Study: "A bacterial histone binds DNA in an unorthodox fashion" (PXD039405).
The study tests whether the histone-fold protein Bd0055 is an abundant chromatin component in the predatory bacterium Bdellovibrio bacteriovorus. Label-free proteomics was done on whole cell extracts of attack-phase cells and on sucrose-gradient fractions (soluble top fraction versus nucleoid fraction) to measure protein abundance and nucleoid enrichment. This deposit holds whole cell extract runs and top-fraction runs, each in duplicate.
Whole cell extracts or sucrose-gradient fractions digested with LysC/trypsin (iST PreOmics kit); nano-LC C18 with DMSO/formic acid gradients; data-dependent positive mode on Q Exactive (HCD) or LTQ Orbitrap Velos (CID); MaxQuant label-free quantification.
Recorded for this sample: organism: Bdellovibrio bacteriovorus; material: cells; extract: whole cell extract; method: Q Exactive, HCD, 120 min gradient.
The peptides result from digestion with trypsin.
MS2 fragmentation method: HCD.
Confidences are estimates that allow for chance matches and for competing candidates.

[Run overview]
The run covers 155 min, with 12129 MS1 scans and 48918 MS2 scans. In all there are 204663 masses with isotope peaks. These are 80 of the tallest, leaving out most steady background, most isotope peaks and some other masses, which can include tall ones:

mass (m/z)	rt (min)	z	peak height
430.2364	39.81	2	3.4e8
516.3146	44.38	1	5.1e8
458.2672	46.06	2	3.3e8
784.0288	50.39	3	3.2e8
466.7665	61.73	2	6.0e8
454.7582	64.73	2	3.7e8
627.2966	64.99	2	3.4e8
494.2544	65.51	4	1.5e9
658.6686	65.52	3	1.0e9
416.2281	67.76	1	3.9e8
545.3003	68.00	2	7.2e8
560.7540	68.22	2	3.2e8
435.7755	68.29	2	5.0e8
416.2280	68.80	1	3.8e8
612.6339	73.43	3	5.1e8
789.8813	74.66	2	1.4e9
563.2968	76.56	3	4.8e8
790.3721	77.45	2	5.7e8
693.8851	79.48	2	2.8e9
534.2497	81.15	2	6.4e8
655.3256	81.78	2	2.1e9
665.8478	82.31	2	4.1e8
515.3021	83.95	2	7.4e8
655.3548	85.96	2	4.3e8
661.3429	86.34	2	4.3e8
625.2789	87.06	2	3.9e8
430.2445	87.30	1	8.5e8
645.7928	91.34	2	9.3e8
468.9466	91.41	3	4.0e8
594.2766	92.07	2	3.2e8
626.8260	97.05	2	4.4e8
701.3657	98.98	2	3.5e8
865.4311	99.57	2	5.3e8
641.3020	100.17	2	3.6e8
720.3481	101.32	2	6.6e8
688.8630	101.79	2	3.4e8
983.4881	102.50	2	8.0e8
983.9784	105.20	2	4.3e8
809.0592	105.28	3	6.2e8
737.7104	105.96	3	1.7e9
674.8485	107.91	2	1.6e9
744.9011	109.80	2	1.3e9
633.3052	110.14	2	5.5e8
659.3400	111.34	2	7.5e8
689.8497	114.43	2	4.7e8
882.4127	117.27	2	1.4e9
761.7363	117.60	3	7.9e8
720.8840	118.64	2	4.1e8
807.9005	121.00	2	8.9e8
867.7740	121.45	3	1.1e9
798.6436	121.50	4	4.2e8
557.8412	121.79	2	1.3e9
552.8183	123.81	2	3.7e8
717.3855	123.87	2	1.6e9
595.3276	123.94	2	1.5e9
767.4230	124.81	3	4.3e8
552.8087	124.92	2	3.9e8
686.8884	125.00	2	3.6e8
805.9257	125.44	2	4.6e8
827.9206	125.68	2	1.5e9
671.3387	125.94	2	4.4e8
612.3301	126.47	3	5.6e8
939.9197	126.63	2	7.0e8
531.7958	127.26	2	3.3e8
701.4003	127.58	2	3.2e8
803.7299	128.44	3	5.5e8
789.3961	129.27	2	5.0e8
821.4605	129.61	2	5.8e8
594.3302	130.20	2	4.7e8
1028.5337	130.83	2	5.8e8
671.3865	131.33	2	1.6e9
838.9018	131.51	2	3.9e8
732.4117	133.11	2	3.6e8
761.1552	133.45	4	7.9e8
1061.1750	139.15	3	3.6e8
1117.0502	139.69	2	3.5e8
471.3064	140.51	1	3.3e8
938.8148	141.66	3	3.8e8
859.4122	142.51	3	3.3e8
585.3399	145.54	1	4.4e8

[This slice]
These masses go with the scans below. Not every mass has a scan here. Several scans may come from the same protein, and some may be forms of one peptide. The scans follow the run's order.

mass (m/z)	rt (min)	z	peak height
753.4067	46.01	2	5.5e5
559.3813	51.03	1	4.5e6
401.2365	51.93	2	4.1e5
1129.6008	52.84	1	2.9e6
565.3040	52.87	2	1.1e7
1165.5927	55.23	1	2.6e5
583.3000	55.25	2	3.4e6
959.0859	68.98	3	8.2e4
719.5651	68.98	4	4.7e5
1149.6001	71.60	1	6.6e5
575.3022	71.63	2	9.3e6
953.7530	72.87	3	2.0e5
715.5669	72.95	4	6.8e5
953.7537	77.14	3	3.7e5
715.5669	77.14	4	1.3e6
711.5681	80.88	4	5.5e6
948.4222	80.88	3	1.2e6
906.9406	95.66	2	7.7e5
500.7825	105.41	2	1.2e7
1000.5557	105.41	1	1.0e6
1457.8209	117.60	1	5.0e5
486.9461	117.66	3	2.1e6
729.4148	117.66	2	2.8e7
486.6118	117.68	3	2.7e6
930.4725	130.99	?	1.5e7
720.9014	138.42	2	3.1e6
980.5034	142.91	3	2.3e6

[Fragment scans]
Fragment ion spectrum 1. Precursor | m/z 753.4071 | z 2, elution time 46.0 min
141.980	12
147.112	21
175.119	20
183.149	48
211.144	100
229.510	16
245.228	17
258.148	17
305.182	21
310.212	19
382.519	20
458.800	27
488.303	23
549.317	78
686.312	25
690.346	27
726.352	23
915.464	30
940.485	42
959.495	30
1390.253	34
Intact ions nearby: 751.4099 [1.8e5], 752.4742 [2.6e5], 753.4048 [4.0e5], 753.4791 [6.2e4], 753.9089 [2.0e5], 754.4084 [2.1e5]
Top hit: none found

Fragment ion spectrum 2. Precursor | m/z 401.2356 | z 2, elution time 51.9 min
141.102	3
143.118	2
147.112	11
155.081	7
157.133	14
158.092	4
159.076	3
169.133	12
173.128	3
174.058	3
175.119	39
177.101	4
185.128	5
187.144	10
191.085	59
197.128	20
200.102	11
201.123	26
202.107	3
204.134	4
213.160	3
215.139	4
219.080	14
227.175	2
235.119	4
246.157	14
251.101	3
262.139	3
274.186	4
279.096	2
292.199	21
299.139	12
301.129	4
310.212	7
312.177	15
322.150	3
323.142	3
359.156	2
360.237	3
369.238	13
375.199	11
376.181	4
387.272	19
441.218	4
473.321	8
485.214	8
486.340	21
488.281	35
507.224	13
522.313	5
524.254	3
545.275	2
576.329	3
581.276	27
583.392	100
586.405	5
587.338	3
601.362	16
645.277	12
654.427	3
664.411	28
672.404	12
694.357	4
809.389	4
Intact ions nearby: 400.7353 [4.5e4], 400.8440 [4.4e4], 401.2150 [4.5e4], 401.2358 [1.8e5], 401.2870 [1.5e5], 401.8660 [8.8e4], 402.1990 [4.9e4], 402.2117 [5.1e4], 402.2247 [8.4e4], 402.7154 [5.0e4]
Top hit: M(+15.99)APVIVR (confidence 99%)
Ions assigned:
m/z 155.081: b2-CH4SO
m/z 158.092: y1-NH3
m/z 175.119: y1
m/z 191.085: a2
m/z 219.080: b2
m/z 274.186: y2
m/z 292.199: y5++
m/z 310.212: internal PVI
m/z 369.238: precursor-CH4SO++
m/z 387.272: y3
m/z 486.340: y4
m/z 583.392: y5
m/z 654.427: y6

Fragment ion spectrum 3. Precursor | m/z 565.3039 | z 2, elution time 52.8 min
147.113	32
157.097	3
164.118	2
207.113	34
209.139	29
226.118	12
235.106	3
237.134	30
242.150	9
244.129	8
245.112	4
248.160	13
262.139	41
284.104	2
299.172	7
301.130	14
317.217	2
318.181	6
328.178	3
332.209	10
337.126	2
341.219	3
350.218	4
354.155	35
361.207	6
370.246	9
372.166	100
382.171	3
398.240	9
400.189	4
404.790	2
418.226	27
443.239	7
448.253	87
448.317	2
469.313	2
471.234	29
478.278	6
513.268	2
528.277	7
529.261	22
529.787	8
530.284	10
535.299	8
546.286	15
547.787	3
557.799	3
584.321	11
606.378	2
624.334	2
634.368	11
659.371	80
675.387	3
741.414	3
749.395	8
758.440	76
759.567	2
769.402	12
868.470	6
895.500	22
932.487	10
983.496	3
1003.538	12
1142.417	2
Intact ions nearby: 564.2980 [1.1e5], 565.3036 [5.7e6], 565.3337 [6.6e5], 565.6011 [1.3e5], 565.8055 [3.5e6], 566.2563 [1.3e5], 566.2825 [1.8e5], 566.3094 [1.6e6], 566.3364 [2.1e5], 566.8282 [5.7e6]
Top hit: AYHVLQGVDK (confidence 99%)
Ions assigned:
m/z 147.113: y1
m/z 157.097: internal GV
m/z 207.113: a2
m/z 209.139: internal HV-CO
m/z 235.106: b2
m/z 237.134: internal HV
m/z 242.150: internal LQ
m/z 244.129: y2-H2O
m/z 245.112: y2-NH3
m/z 262.139: y2
m/z 299.172: internal LQG
m/z 301.130: internal YH
m/z 341.219: internal VLQ
m/z 350.218: internal HVL
m/z 354.155: b3-H2O
m/z 361.207: y3
m/z 372.166: b3
m/z 398.240: internal VLQG
m/z 418.226: y4
m/z 443.239: a4
m/z 448.253: y8++
m/z 471.234: b4
m/z 478.278: internal HVLQ
m/z 528.277: y5-H2O
m/z 529.261: y5-NH3
m/z 529.787: y9++
m/z 530.284: y9++ M+1
m/z 546.286: y5
m/z 584.321: b5
m/z 659.371: y6
m/z 741.414: y7-NH3
m/z 758.440: y7
m/z 769.402: b7
m/z 868.470: b8
m/z 895.500: y8
m/z 983.496: b9

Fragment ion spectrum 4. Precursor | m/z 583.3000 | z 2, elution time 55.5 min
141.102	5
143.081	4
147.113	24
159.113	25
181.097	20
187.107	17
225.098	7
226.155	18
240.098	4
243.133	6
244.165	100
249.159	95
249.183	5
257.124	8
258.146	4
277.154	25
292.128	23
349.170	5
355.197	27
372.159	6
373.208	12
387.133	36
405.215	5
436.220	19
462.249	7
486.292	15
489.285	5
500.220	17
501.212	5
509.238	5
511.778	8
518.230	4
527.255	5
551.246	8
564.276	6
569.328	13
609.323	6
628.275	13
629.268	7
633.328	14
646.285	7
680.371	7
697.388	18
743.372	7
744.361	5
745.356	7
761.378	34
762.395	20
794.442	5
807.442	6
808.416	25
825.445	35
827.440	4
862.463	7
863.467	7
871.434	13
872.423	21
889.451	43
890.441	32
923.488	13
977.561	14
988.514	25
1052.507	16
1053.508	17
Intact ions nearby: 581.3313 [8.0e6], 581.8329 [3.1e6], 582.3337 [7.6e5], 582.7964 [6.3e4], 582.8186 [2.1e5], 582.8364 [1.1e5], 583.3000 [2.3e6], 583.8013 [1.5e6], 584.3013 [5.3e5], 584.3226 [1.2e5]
Top hit: IYQQM(+15.99)LEPK (confidence 99%)
Ions assigned:
m/z 147.113: y1
m/z 226.155: y2-H2O
m/z 243.133: internal LE
m/z 244.165: y2
m/z 249.159: a2
m/z 257.124: internal QQ
m/z 277.154: b2
m/z 292.128: internal YQ
m/z 355.197: y3-H2O
m/z 373.208: y3
m/z 405.215: b3
m/z 436.220: y7-H2O++
m/z 486.292: y4
m/z 518.230: internal QM(+15.99)LE
m/z 569.328: y5-CH4SO
m/z 633.328: y5
m/z 697.388: y6-CH4SO
m/z 743.372: y6-H2O
m/z 744.361: y6-NH3
m/z 825.445: y7-CH4SO
m/z 871.434: y7-H2O
m/z 872.423: y7-NH3
m/z 889.451: y7
m/z 988.514: y8-CH4SO
m/z 1052.507: y8
m/z 1053.508: y8 M+1

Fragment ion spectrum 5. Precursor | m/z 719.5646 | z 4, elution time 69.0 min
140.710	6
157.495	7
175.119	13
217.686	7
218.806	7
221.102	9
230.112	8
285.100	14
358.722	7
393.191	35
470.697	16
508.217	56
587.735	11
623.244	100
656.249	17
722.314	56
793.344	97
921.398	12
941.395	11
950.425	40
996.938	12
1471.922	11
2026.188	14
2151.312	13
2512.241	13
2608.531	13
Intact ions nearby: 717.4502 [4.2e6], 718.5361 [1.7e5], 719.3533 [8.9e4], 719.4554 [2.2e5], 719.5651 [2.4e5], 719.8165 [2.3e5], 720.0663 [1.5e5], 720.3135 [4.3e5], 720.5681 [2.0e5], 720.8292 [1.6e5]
Top hit: M(+15.99)HNEQVQGLVSHDGM(+15.99)TGTQAVDDMSR (confidence 90%)
Ions assigned:
m/z 175.119: y1
m/z 221.102: b2-CH4SO
m/z 230.112: internal TQ
m/z 285.100: b2
m/z 393.191: y3
m/z 470.697: b8++
m/z 508.217: y4
m/z 623.244: y5
m/z 656.249: b5
m/z 722.314: y6
m/z 793.344: y7
m/z 921.398: y8
m/z 996.938: y19++

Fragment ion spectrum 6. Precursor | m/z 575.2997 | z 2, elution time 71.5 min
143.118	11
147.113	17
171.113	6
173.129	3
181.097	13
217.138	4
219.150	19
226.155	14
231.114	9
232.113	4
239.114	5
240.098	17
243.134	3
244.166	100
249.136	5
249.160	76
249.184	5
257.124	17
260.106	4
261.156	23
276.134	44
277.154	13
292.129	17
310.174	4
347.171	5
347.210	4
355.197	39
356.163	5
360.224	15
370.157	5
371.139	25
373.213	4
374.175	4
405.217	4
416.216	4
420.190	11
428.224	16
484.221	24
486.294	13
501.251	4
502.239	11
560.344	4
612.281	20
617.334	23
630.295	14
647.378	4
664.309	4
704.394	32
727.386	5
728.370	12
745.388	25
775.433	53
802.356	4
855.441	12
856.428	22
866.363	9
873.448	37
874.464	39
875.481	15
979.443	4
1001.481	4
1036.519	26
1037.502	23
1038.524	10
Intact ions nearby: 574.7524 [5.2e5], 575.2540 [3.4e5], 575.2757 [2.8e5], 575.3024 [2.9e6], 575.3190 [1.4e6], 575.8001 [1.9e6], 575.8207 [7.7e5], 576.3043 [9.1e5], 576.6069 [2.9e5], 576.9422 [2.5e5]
Against scan 4, this peptide measures about 16.00 Da lighter. The peaks in common include that scan's b2, b3, y1, y2, y3 and y4. Shifted by that mass: that scan's y5 to 617.334, y7 to 873.448, y8 to 1036.519.
Top hit: IYQQMLEPK (confidence 99%)
Ions assigned:
m/z 147.113: y1
m/z 226.155: y2-H2O
m/z 232.113: internal QM-CO
m/z 243.134: internal LE
m/z 244.166: y2
m/z 249.160: a2
m/z 257.124: internal QQ
m/z 260.106: internal QM
m/z 277.154: b2
m/z 292.129: internal YQ
m/z 355.197: y3-H2O
m/z 356.163: internal MLE-H2O
m/z 373.213: y3
m/z 374.175: internal MLE
m/z 405.217: b3
m/z 420.190: internal YQQ
m/z 428.224: y7-H2O++
m/z 486.294: y4
m/z 501.251: internal QQML
m/z 617.334: y5
m/z 664.309: b5
m/z 727.386: y6-H2O
m/z 728.370: y6-NH3
m/z 745.388: y6
m/z 855.441: y7-H2O
m/z 856.428: y7-NH3
m/z 873.448: y7
m/z 1036.519: y8
Probably mixed in: GAFVAGSSIVNK (2+, m/z 575.32): y2 261.156, b3 276.134, y3 360.224, y5 560.344, y7 704.394, y8 775.433

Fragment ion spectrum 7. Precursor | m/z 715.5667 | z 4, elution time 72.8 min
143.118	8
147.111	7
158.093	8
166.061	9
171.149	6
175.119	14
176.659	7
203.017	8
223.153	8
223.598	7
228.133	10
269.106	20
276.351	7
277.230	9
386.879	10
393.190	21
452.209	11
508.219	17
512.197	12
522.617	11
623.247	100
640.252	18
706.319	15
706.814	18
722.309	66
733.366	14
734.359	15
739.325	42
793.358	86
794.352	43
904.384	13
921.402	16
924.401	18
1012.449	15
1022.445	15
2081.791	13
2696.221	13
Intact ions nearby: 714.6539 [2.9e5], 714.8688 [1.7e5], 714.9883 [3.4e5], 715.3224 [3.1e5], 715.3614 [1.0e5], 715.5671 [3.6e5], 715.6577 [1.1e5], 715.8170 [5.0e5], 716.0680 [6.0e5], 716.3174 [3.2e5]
Against scan 5, the neutral mass is about 15.99 Da lighter. The peaks in common include that scan's y1, y3, y4, y5, y6, y7 and y8. Moved by the same mass: scan 5's b2 to 269.106, b5 to 640.252.
Top hit: MHNEQVQGLVSHDGM(+15.99)TGTQAVDDMSR (confidence 99%)
Ions assigned:
m/z 158.093: y1-NH3
m/z 175.119: y1
m/z 228.133: internal QV
m/z 269.106: b2
m/z 393.190: y3
m/z 452.209: y8-H2O++
m/z 508.219: y4
m/z 512.197: b4
m/z 623.247: y5
m/z 640.252: b5
m/z 722.309: y6
m/z 739.325: b6
m/z 793.358: y7
m/z 904.384: y8-NH3
m/z 921.402: y8
m/z 924.401: b8
m/z 1022.445: y9

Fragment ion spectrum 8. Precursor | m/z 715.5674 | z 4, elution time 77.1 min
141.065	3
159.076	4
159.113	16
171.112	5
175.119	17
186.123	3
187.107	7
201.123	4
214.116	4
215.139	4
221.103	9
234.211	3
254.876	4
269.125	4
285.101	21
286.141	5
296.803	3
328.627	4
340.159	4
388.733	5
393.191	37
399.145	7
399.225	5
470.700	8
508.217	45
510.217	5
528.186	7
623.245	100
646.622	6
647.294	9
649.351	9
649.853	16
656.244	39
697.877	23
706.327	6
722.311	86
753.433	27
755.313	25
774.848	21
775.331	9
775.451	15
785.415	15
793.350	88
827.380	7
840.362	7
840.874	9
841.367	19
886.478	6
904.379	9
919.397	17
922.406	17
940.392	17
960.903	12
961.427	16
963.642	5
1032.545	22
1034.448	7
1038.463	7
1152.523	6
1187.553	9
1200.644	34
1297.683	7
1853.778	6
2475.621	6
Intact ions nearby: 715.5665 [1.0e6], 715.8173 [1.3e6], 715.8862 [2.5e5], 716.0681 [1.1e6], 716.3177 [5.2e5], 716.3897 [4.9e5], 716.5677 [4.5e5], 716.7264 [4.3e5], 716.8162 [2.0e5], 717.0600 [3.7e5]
The same precursor as scan 7, but 4 min later. A modification may sit on another residue here, which would move the fragments between the two sites. Shared peaks include that scan's y1, y3, y4, y5, y6 and y7.
Top hit: M(+15.99)HNEQVQGLVSHDGMTGTQAVDDMSR (confidence 99%)
Ions assigned:
m/z 141.065: internal TG-H2O
m/z 159.076: internal TG
m/z 159.113: internal VS-CO
m/z 171.112: internal GL
m/z 175.119: y1
m/z 187.107: internal VS
m/z 221.103: b2-CH4SO
m/z 285.101: b2
m/z 286.141: internal AVD
m/z 328.627: b5++
m/z 393.191: y3
m/z 399.145: b3
m/z 470.700: b8++
m/z 508.217: y4
m/z 528.186: b4
m/z 623.245: y5
m/z 656.244: b5
m/z 722.311: y6
m/z 755.313: b6
m/z 774.848: b14++
m/z 793.350: y7
m/z 840.362: b15++
m/z 904.379: y8-NH3
m/z 919.397: b17++
m/z 940.392: b8

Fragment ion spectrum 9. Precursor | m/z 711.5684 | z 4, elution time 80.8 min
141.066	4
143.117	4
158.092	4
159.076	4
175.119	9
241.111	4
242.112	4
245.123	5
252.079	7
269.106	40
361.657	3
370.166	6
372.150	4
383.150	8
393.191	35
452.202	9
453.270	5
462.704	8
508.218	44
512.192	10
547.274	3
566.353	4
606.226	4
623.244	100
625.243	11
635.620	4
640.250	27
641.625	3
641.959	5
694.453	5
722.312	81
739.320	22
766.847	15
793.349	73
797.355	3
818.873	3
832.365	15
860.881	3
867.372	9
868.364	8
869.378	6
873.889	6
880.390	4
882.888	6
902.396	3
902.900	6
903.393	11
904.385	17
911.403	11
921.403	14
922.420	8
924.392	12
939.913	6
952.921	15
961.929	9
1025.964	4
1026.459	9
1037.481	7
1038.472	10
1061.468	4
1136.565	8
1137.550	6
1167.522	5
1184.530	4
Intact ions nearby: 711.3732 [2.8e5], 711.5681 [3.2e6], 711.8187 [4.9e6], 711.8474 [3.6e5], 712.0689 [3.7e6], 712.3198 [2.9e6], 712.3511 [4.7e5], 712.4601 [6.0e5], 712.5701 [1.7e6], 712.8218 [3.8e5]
Relative to scan 7, this peptide measures about 15.99 Da lighter. Recurring here: scan 7's b8, y1, y3, y4, y5, y6, y7 and y8.
Top hit: MHNEQVQGLVSHDGMTGTQAVDDMSR (confidence 99%)
Ions assigned:
m/z 141.066: internal TG-H2O
m/z 158.092: y1-NH3
m/z 159.076: internal TG
m/z 175.119: y1
m/z 241.111: a2
m/z 245.123: y2-NH3
m/z 269.106: b2
m/z 361.657: y6++
m/z 370.166: b6++
m/z 372.150: internal NEQ
m/z 383.150: b3
m/z 393.191: y3
m/z 452.202: y8-H2O++
m/z 462.704: b8++
m/z 508.218: y4
m/z 512.192: b4
m/z 606.226: y5-NH3
m/z 623.244: y5
m/z 640.250: b5
m/z 641.625: b18+++
m/z 641.959: b18+++ M+1
m/z 722.312: y6
m/z 739.320: b6
m/z 766.847: b14++
m/z 793.349: y7
m/z 832.365: b15++
m/z 867.372: b7
m/z 873.889: b16-H2O++
m/z 882.888: b16++
m/z 902.396: b17-H2O++
m/z 902.900: b17-NH3++
m/z 903.393: y8-H2O
m/z 904.385: y8-NH3
m/z 911.403: b17++
m/z 921.403: y8
m/z 924.392: b8
m/z 952.921: b18-H2O++
m/z 961.929: b18++
m/z 1025.964: b19++
m/z 1026.459: b19++ M+1
m/z 1037.481: b9
m/z 1061.468: b20++
m/z 1136.565: b10

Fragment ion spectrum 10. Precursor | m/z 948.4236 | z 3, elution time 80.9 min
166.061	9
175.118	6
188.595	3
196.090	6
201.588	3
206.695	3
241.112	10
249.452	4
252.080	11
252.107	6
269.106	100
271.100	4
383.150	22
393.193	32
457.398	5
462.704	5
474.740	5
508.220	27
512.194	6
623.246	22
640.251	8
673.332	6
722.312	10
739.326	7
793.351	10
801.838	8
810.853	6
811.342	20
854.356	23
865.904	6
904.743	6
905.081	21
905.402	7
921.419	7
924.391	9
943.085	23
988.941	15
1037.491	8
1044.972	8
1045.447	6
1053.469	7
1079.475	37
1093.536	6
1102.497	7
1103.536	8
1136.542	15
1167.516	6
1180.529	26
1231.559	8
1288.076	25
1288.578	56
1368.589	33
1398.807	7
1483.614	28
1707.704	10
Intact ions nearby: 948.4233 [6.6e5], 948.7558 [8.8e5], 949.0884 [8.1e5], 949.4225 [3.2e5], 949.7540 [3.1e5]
The same neutral mass as scan 9, at another charge and at about the same time. Recurring here: that scan's b10, y1, y3, y4, y5, y6, y7 and y8.
Top hit: MHNEQVQGLVSHDGMTGTQAVDDMSR (confidence 99%)
Ions assigned:
m/z 175.118: y1
m/z 241.112: a2
m/z 252.107: internal HN
m/z 269.106: b2
m/z 383.150: b3
m/z 393.193: y3
m/z 462.704: b8++
m/z 508.220: y4
m/z 512.194: b4
m/z 623.246: y5
m/z 640.251: b5
m/z 722.312: y6
m/z 739.326: b6
m/z 793.351: y7
m/z 801.838: y15-H2O++
m/z 810.853: y15++
m/z 854.356: y16++
m/z 904.743: y25+++
m/z 921.419: y8
m/z 924.391: b8
m/z 988.941: y19++
m/z 1037.491: b9
m/z 1079.475: y10
m/z 1102.497: y21++
m/z 1136.542: b10
m/z 1180.529: y11
m/z 1288.076: y24++
m/z 1288.578: y24++ M+1
m/z 1368.589: y13
m/z 1483.614: y14
m/z 1707.704: y16

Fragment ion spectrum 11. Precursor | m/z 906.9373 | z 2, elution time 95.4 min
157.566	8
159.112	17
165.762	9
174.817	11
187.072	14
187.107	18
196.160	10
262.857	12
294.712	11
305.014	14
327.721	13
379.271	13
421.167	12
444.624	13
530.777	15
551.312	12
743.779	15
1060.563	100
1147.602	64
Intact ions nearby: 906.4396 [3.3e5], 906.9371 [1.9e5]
Top hit: SVEGEYSPPSEVYQIK via the M+1 peak (confidence 85%)
Ions assigned:
m/z 159.112: a2
m/z 187.072: internal EG
m/z 187.107: b2
m/z 530.777: y9++
m/z 551.312: y4
m/z 1060.563: y9
m/z 1147.602: y10

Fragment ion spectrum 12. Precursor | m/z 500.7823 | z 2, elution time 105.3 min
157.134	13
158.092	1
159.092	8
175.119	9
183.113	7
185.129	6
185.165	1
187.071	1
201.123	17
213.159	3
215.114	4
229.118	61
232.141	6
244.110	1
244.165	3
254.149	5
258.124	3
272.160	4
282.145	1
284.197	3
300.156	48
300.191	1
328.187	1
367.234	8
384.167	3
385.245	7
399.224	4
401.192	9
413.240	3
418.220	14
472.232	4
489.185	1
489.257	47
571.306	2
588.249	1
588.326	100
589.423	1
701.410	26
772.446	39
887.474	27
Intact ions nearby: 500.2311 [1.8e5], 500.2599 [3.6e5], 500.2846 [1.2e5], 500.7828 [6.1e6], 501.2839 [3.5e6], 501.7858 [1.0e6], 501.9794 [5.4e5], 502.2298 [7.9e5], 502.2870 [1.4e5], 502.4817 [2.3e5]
Top hit: LDAIVAWGR (confidence 99%)
Ions assigned:
m/z 157.134: internal AI-CO
m/z 158.092: y1-NH3
m/z 159.092: immonium W
m/z 175.119: y1
m/z 185.129: internal AI
m/z 185.165: internal IV-CO
m/z 187.071: internal DA
m/z 201.123: a2
m/z 213.159: internal IV
m/z 215.114: y2-NH3
m/z 229.118: b2
m/z 232.141: y2
m/z 244.110: internal WG
m/z 258.124: internal AW
m/z 272.160: a3
m/z 282.145: b3-H2O
m/z 284.197: internal AIV
m/z 300.156: b3
m/z 385.245: a4
m/z 399.224: internal DAIV
m/z 401.192: y3-NH3
m/z 413.240: b4
m/z 418.220: y3
m/z 472.232: y4-NH3
m/z 489.257: y4
m/z 588.326: y5
m/z 701.410: y6
m/z 772.446: y7
m/z 887.474: y8

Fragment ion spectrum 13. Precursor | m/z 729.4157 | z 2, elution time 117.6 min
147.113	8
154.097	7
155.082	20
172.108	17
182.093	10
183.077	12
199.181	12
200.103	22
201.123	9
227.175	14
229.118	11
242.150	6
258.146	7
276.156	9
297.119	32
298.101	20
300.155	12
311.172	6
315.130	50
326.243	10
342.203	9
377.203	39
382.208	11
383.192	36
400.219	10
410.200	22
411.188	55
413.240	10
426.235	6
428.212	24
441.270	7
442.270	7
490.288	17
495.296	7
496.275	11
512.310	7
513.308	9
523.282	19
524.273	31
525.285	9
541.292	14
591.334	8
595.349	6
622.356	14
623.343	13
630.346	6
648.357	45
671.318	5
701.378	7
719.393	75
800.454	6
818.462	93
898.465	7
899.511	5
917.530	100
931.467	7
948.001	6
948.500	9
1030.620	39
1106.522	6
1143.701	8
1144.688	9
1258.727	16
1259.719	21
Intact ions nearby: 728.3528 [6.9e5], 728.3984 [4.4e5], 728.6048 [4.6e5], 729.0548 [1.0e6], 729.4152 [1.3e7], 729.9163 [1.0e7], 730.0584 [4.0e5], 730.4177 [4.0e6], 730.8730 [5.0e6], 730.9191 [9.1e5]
Top hit: QADLLVVAGTITEK (confidence 99%)
Ions assigned:
m/z 147.113: y1
m/z 172.108: a2
m/z 182.093: b2-H2O
m/z 183.077: b2-NH3
m/z 199.181: internal LL-CO
m/z 200.103: b2
m/z 201.123: internal DL-CO
m/z 227.175: internal LL
m/z 229.118: internal DL
m/z 258.146: y2-H2O
m/z 276.156: y2
m/z 297.119: b3-H2O
m/z 298.101: b3-NH3
m/z 300.155: internal ADL
m/z 315.130: b3
m/z 326.243: internal LLV
m/z 342.203: internal DLL
m/z 377.203: y3
m/z 400.219: a4
m/z 410.200: b4-H2O
m/z 411.188: b4-NH3
m/z 413.240: internal ADLL
m/z 428.212: b4
m/z 441.270: internal DLLV
m/z 490.288: y4
m/z 523.282: b5-H2O
m/z 524.273: b5-NH3
m/z 541.292: b5
m/z 591.334: y5
m/z 622.356: b6-H2O
m/z 623.343: b6-NH3
m/z 630.346: y6-H2O
m/z 648.357: y6
m/z 701.378: y7-H2O
m/z 719.393: y7
m/z 800.454: y8-H2O
m/z 818.462: y8
m/z 899.511: y9-H2O
m/z 917.530: y9
m/z 1030.620: y10
m/z 1143.701: y11
m/z 1258.727: y12

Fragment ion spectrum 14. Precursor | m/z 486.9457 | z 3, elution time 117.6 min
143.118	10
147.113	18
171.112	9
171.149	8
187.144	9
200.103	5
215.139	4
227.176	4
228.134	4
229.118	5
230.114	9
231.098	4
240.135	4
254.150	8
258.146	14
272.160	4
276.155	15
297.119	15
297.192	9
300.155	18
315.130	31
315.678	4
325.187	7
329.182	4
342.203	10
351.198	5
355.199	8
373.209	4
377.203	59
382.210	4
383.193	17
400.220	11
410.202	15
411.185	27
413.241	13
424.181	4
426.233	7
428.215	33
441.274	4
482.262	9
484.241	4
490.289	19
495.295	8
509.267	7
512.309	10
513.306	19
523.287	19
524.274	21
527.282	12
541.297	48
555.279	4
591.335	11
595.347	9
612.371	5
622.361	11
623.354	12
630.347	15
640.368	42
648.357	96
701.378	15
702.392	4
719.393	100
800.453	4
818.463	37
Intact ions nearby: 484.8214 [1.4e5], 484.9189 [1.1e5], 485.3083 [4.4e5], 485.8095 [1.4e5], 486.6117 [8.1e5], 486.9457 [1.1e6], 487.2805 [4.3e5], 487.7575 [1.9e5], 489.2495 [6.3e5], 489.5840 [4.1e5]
Top hit: QADLLVVAGTITEK via the M+1 peak (confidence 99%)
Ions assigned:
m/z 143.118: internal VA-CO
m/z 147.113: y1
m/z 171.112: internal VA
m/z 187.144: internal TI-CO
m/z 200.103: b2
m/z 215.139: internal TI
m/z 227.176: internal LL
m/z 228.134: internal VAG
m/z 229.118: internal DL
m/z 230.114: internal AGT
m/z 231.098: internal TE
m/z 254.150: internal GTI-H2O
m/z 258.146: y2-H2O
m/z 272.160: internal GTI
m/z 276.155: y2
m/z 297.119: b3-H2O
m/z 300.155: internal ADL
m/z 315.130: b3
m/z 315.678: y6-H2O++
m/z 329.182: internal VAGT
m/z 342.203: internal DLL
m/z 351.198: y7-H2O++
m/z 373.209: internal GTIT
m/z 377.203: y3
m/z 400.220: a4
m/z 410.202: b4-H2O
m/z 411.185: b4-NH3
m/z 413.241: internal ADLL
m/z 428.215: b4
m/z 441.274: internal DLLV
m/z 490.289: y4
m/z 513.306: a5
m/z 523.287: b5-H2O
m/z 524.274: b5-NH3
m/z 541.297: b5
m/z 591.335: y5
m/z 612.371: a6
m/z 622.361: b6-H2O
m/z 630.347: y6-H2O
m/z 640.368: b6
m/z 648.357: y6
m/z 701.378: y7-H2O
m/z 719.393: y7
m/z 800.453: y8-H2O
m/z 818.463: y8

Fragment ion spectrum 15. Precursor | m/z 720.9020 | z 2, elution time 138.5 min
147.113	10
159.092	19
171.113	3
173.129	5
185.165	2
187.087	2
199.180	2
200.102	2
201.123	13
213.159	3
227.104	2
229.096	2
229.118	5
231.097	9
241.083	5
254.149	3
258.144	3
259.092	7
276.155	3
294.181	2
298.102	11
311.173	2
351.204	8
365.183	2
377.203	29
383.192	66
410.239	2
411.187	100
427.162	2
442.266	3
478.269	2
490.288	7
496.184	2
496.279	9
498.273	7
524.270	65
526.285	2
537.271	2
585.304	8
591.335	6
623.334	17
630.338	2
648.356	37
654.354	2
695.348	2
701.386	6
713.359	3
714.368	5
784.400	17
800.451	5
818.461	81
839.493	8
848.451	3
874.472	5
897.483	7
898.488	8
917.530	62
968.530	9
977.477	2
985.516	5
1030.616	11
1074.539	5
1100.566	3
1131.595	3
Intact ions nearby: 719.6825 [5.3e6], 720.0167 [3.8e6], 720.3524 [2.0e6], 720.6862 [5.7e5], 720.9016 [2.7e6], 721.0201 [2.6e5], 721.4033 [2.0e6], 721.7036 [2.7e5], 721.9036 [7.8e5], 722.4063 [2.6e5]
Relative to scan 13, the neutral mass is about 17.03 Da lighter. The peaks in common include that scan's y2, y3, y4, y5, y6, y8, y9 and y10. Shifted by that mass: scan 13's b3 to 298.102, b4 to 411.187, b5 to 524.270.
Top hit: (-17.03)-QADLLVVAGTITEK (confidence 99%)
Ions assigned:
m/z 147.113: y1
m/z 171.113: internal VA
m/z 185.165: internal LV-CO
m/z 201.123: internal DL-CO
m/z 213.159: internal LV
m/z 229.118: internal DL
m/z 231.097: internal TE
m/z 258.144: y2-H2O
m/z 276.155: y2
m/z 298.102: b3
m/z 377.203: y3
m/z 383.192: a4
m/z 411.187: b4
m/z 490.288: y4
m/z 496.279: a5
m/z 524.270: b5
m/z 591.335: y5
m/z 623.334: b6
m/z 648.356: y6
m/z 701.386: y7-H2O
m/z 800.451: y8-H2O
m/z 818.461: y8
m/z 917.530: y9
m/z 1030.616: y10
Probably mixed in: EEWSLEGLNNSLAQSFGFK (3+, m/z 719.35): b2 259.092, y2 294.181, y3 351.204, y4 498.273, y5 585.304, y6 713.359, y7 784.400, y8 897.483

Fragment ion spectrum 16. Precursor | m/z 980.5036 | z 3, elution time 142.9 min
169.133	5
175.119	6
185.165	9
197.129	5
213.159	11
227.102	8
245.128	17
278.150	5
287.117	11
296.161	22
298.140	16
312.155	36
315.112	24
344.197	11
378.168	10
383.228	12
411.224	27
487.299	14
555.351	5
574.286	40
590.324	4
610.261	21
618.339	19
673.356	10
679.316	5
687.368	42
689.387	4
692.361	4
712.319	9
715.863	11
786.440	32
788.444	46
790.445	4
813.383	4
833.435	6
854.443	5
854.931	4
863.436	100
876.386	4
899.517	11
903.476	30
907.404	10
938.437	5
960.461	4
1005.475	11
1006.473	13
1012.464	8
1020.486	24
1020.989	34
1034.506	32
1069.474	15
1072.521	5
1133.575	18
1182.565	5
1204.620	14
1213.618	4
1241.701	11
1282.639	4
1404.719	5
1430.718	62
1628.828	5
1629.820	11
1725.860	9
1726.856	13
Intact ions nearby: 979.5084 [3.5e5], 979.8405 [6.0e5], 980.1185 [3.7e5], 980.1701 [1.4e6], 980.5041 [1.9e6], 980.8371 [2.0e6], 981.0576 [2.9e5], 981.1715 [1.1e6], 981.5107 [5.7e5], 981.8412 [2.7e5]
Top hit: VIPVDVYIPGC(+57.02)PPTPEAVMDGIMALQR via the M+1 peak (confidence 98%)
Ions assigned:
m/z 169.133: internal PV-CO
m/z 175.119: y1
m/z 185.165: a2
m/z 197.129: internal PV
m/z 213.159: b2
m/z 227.102: internal PE
m/z 278.150: internal PPT-H2O
m/z 296.161: internal PPT
m/z 298.140: internal PEA
m/z 312.155: internal PVD
m/z 315.112: internal PGC(+57.02)
m/z 378.168: internal DVY
m/z 411.224: internal PVDV
m/z 487.299: y4
m/z 574.286: internal PVDVY
m/z 610.261: internal PGC(+57.02)PPT
m/z 618.339: y5
m/z 687.368: internal PVDVYI
m/z 715.863: y13++
m/z 786.440: b7
m/z 788.444: y7
m/z 854.443: y16-H2O++
m/z 854.931: y16-NH3++
m/z 863.436: y16++
m/z 899.517: b8
m/z 903.476: y8
m/z 1020.486: y19++
m/z 1020.989: y19++ M+1
m/z 1034.506: y9
m/z 1133.575: y10
m/z 1204.620: y11
m/z 1213.618: b11
m/z 1430.718: y13
m/z 1628.828: y15
m/z 1629.820: y15 M+1
m/z 1725.860: y16
m/z 1726.856: y16 M+1

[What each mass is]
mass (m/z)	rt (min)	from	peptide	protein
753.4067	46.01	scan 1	not assigned	-
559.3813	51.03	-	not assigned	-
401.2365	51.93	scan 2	M(+15.99)APVIVR	nuoB
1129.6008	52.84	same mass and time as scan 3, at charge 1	AYHVLQGVDK	nuoB
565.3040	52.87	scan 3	AYHVLQGVDK	nuoB
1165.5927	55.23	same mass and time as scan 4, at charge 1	IYQQM(+15.99)LEPK	nuoB
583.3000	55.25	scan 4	IYQQM(+15.99)LEPK	nuoB
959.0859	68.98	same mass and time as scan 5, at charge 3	M(+15.99)HNEQVQGLVSHDGM(+15.99)TGTQAVDDMSR	nuoB
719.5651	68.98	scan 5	M(+15.99)HNEQVQGLVSHDGM(+15.99)TGTQAVDDMSR	nuoB
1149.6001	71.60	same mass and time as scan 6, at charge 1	IYQQMLEPK	nuoB
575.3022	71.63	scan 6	IYQQMLEPK	nuoB
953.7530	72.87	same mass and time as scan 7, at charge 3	MHNEQVQGLVSHDGM(+15.99)TGTQAVDDMSR	nuoB
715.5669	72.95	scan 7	MHNEQVQGLVSHDGM(+15.99)TGTQAVDDMSR	nuoB
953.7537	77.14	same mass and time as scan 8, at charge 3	M(+15.99)HNEQVQGLVSHDGMTGTQAVDDMSR	nuoB
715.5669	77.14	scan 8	M(+15.99)HNEQVQGLVSHDGMTGTQAVDDMSR	nuoB
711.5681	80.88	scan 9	MHNEQVQGLVSHDGMTGTQAVDDMSR	nuoB
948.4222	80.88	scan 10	MHNEQVQGLVSHDGMTGTQAVDDMSR	nuoB
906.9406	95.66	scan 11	SVEGEYSPPSEVYQIK via the M+1 peak	FecR protein domain-containing protein (Q6MHZ2)
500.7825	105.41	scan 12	LDAIVAWGR	nuoB
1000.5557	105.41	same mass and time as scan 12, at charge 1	LDAIVAWGR	nuoB
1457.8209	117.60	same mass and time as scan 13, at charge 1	QADLLVVAGTITEK	nuoB
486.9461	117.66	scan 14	QADLLVVAGTITEK via the M+1 peak	nuoB
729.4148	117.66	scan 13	QADLLVVAGTITEK	nuoB
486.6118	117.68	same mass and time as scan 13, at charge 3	QADLLVVAGTITEK	nuoB
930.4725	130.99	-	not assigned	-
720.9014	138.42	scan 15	(-17.03)-QADLLVVAGTITEK	nuoB
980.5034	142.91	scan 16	VIPVDVYIPGC(+57.02)PPTPEAVMDGIMALQR via the M+1 peak	nuoB

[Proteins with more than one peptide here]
- Scans 2, 3, 4, 5, 6, 7, 8, 9, 10, 12, 13, 14, 15 and 16: 7 peptides of NADH-quinone oxidoreductase subunit B (nuoB, Q6MIR4). These scans cover residues 1-26, 34-42, 84-113 and 130-166 of its 187 residues.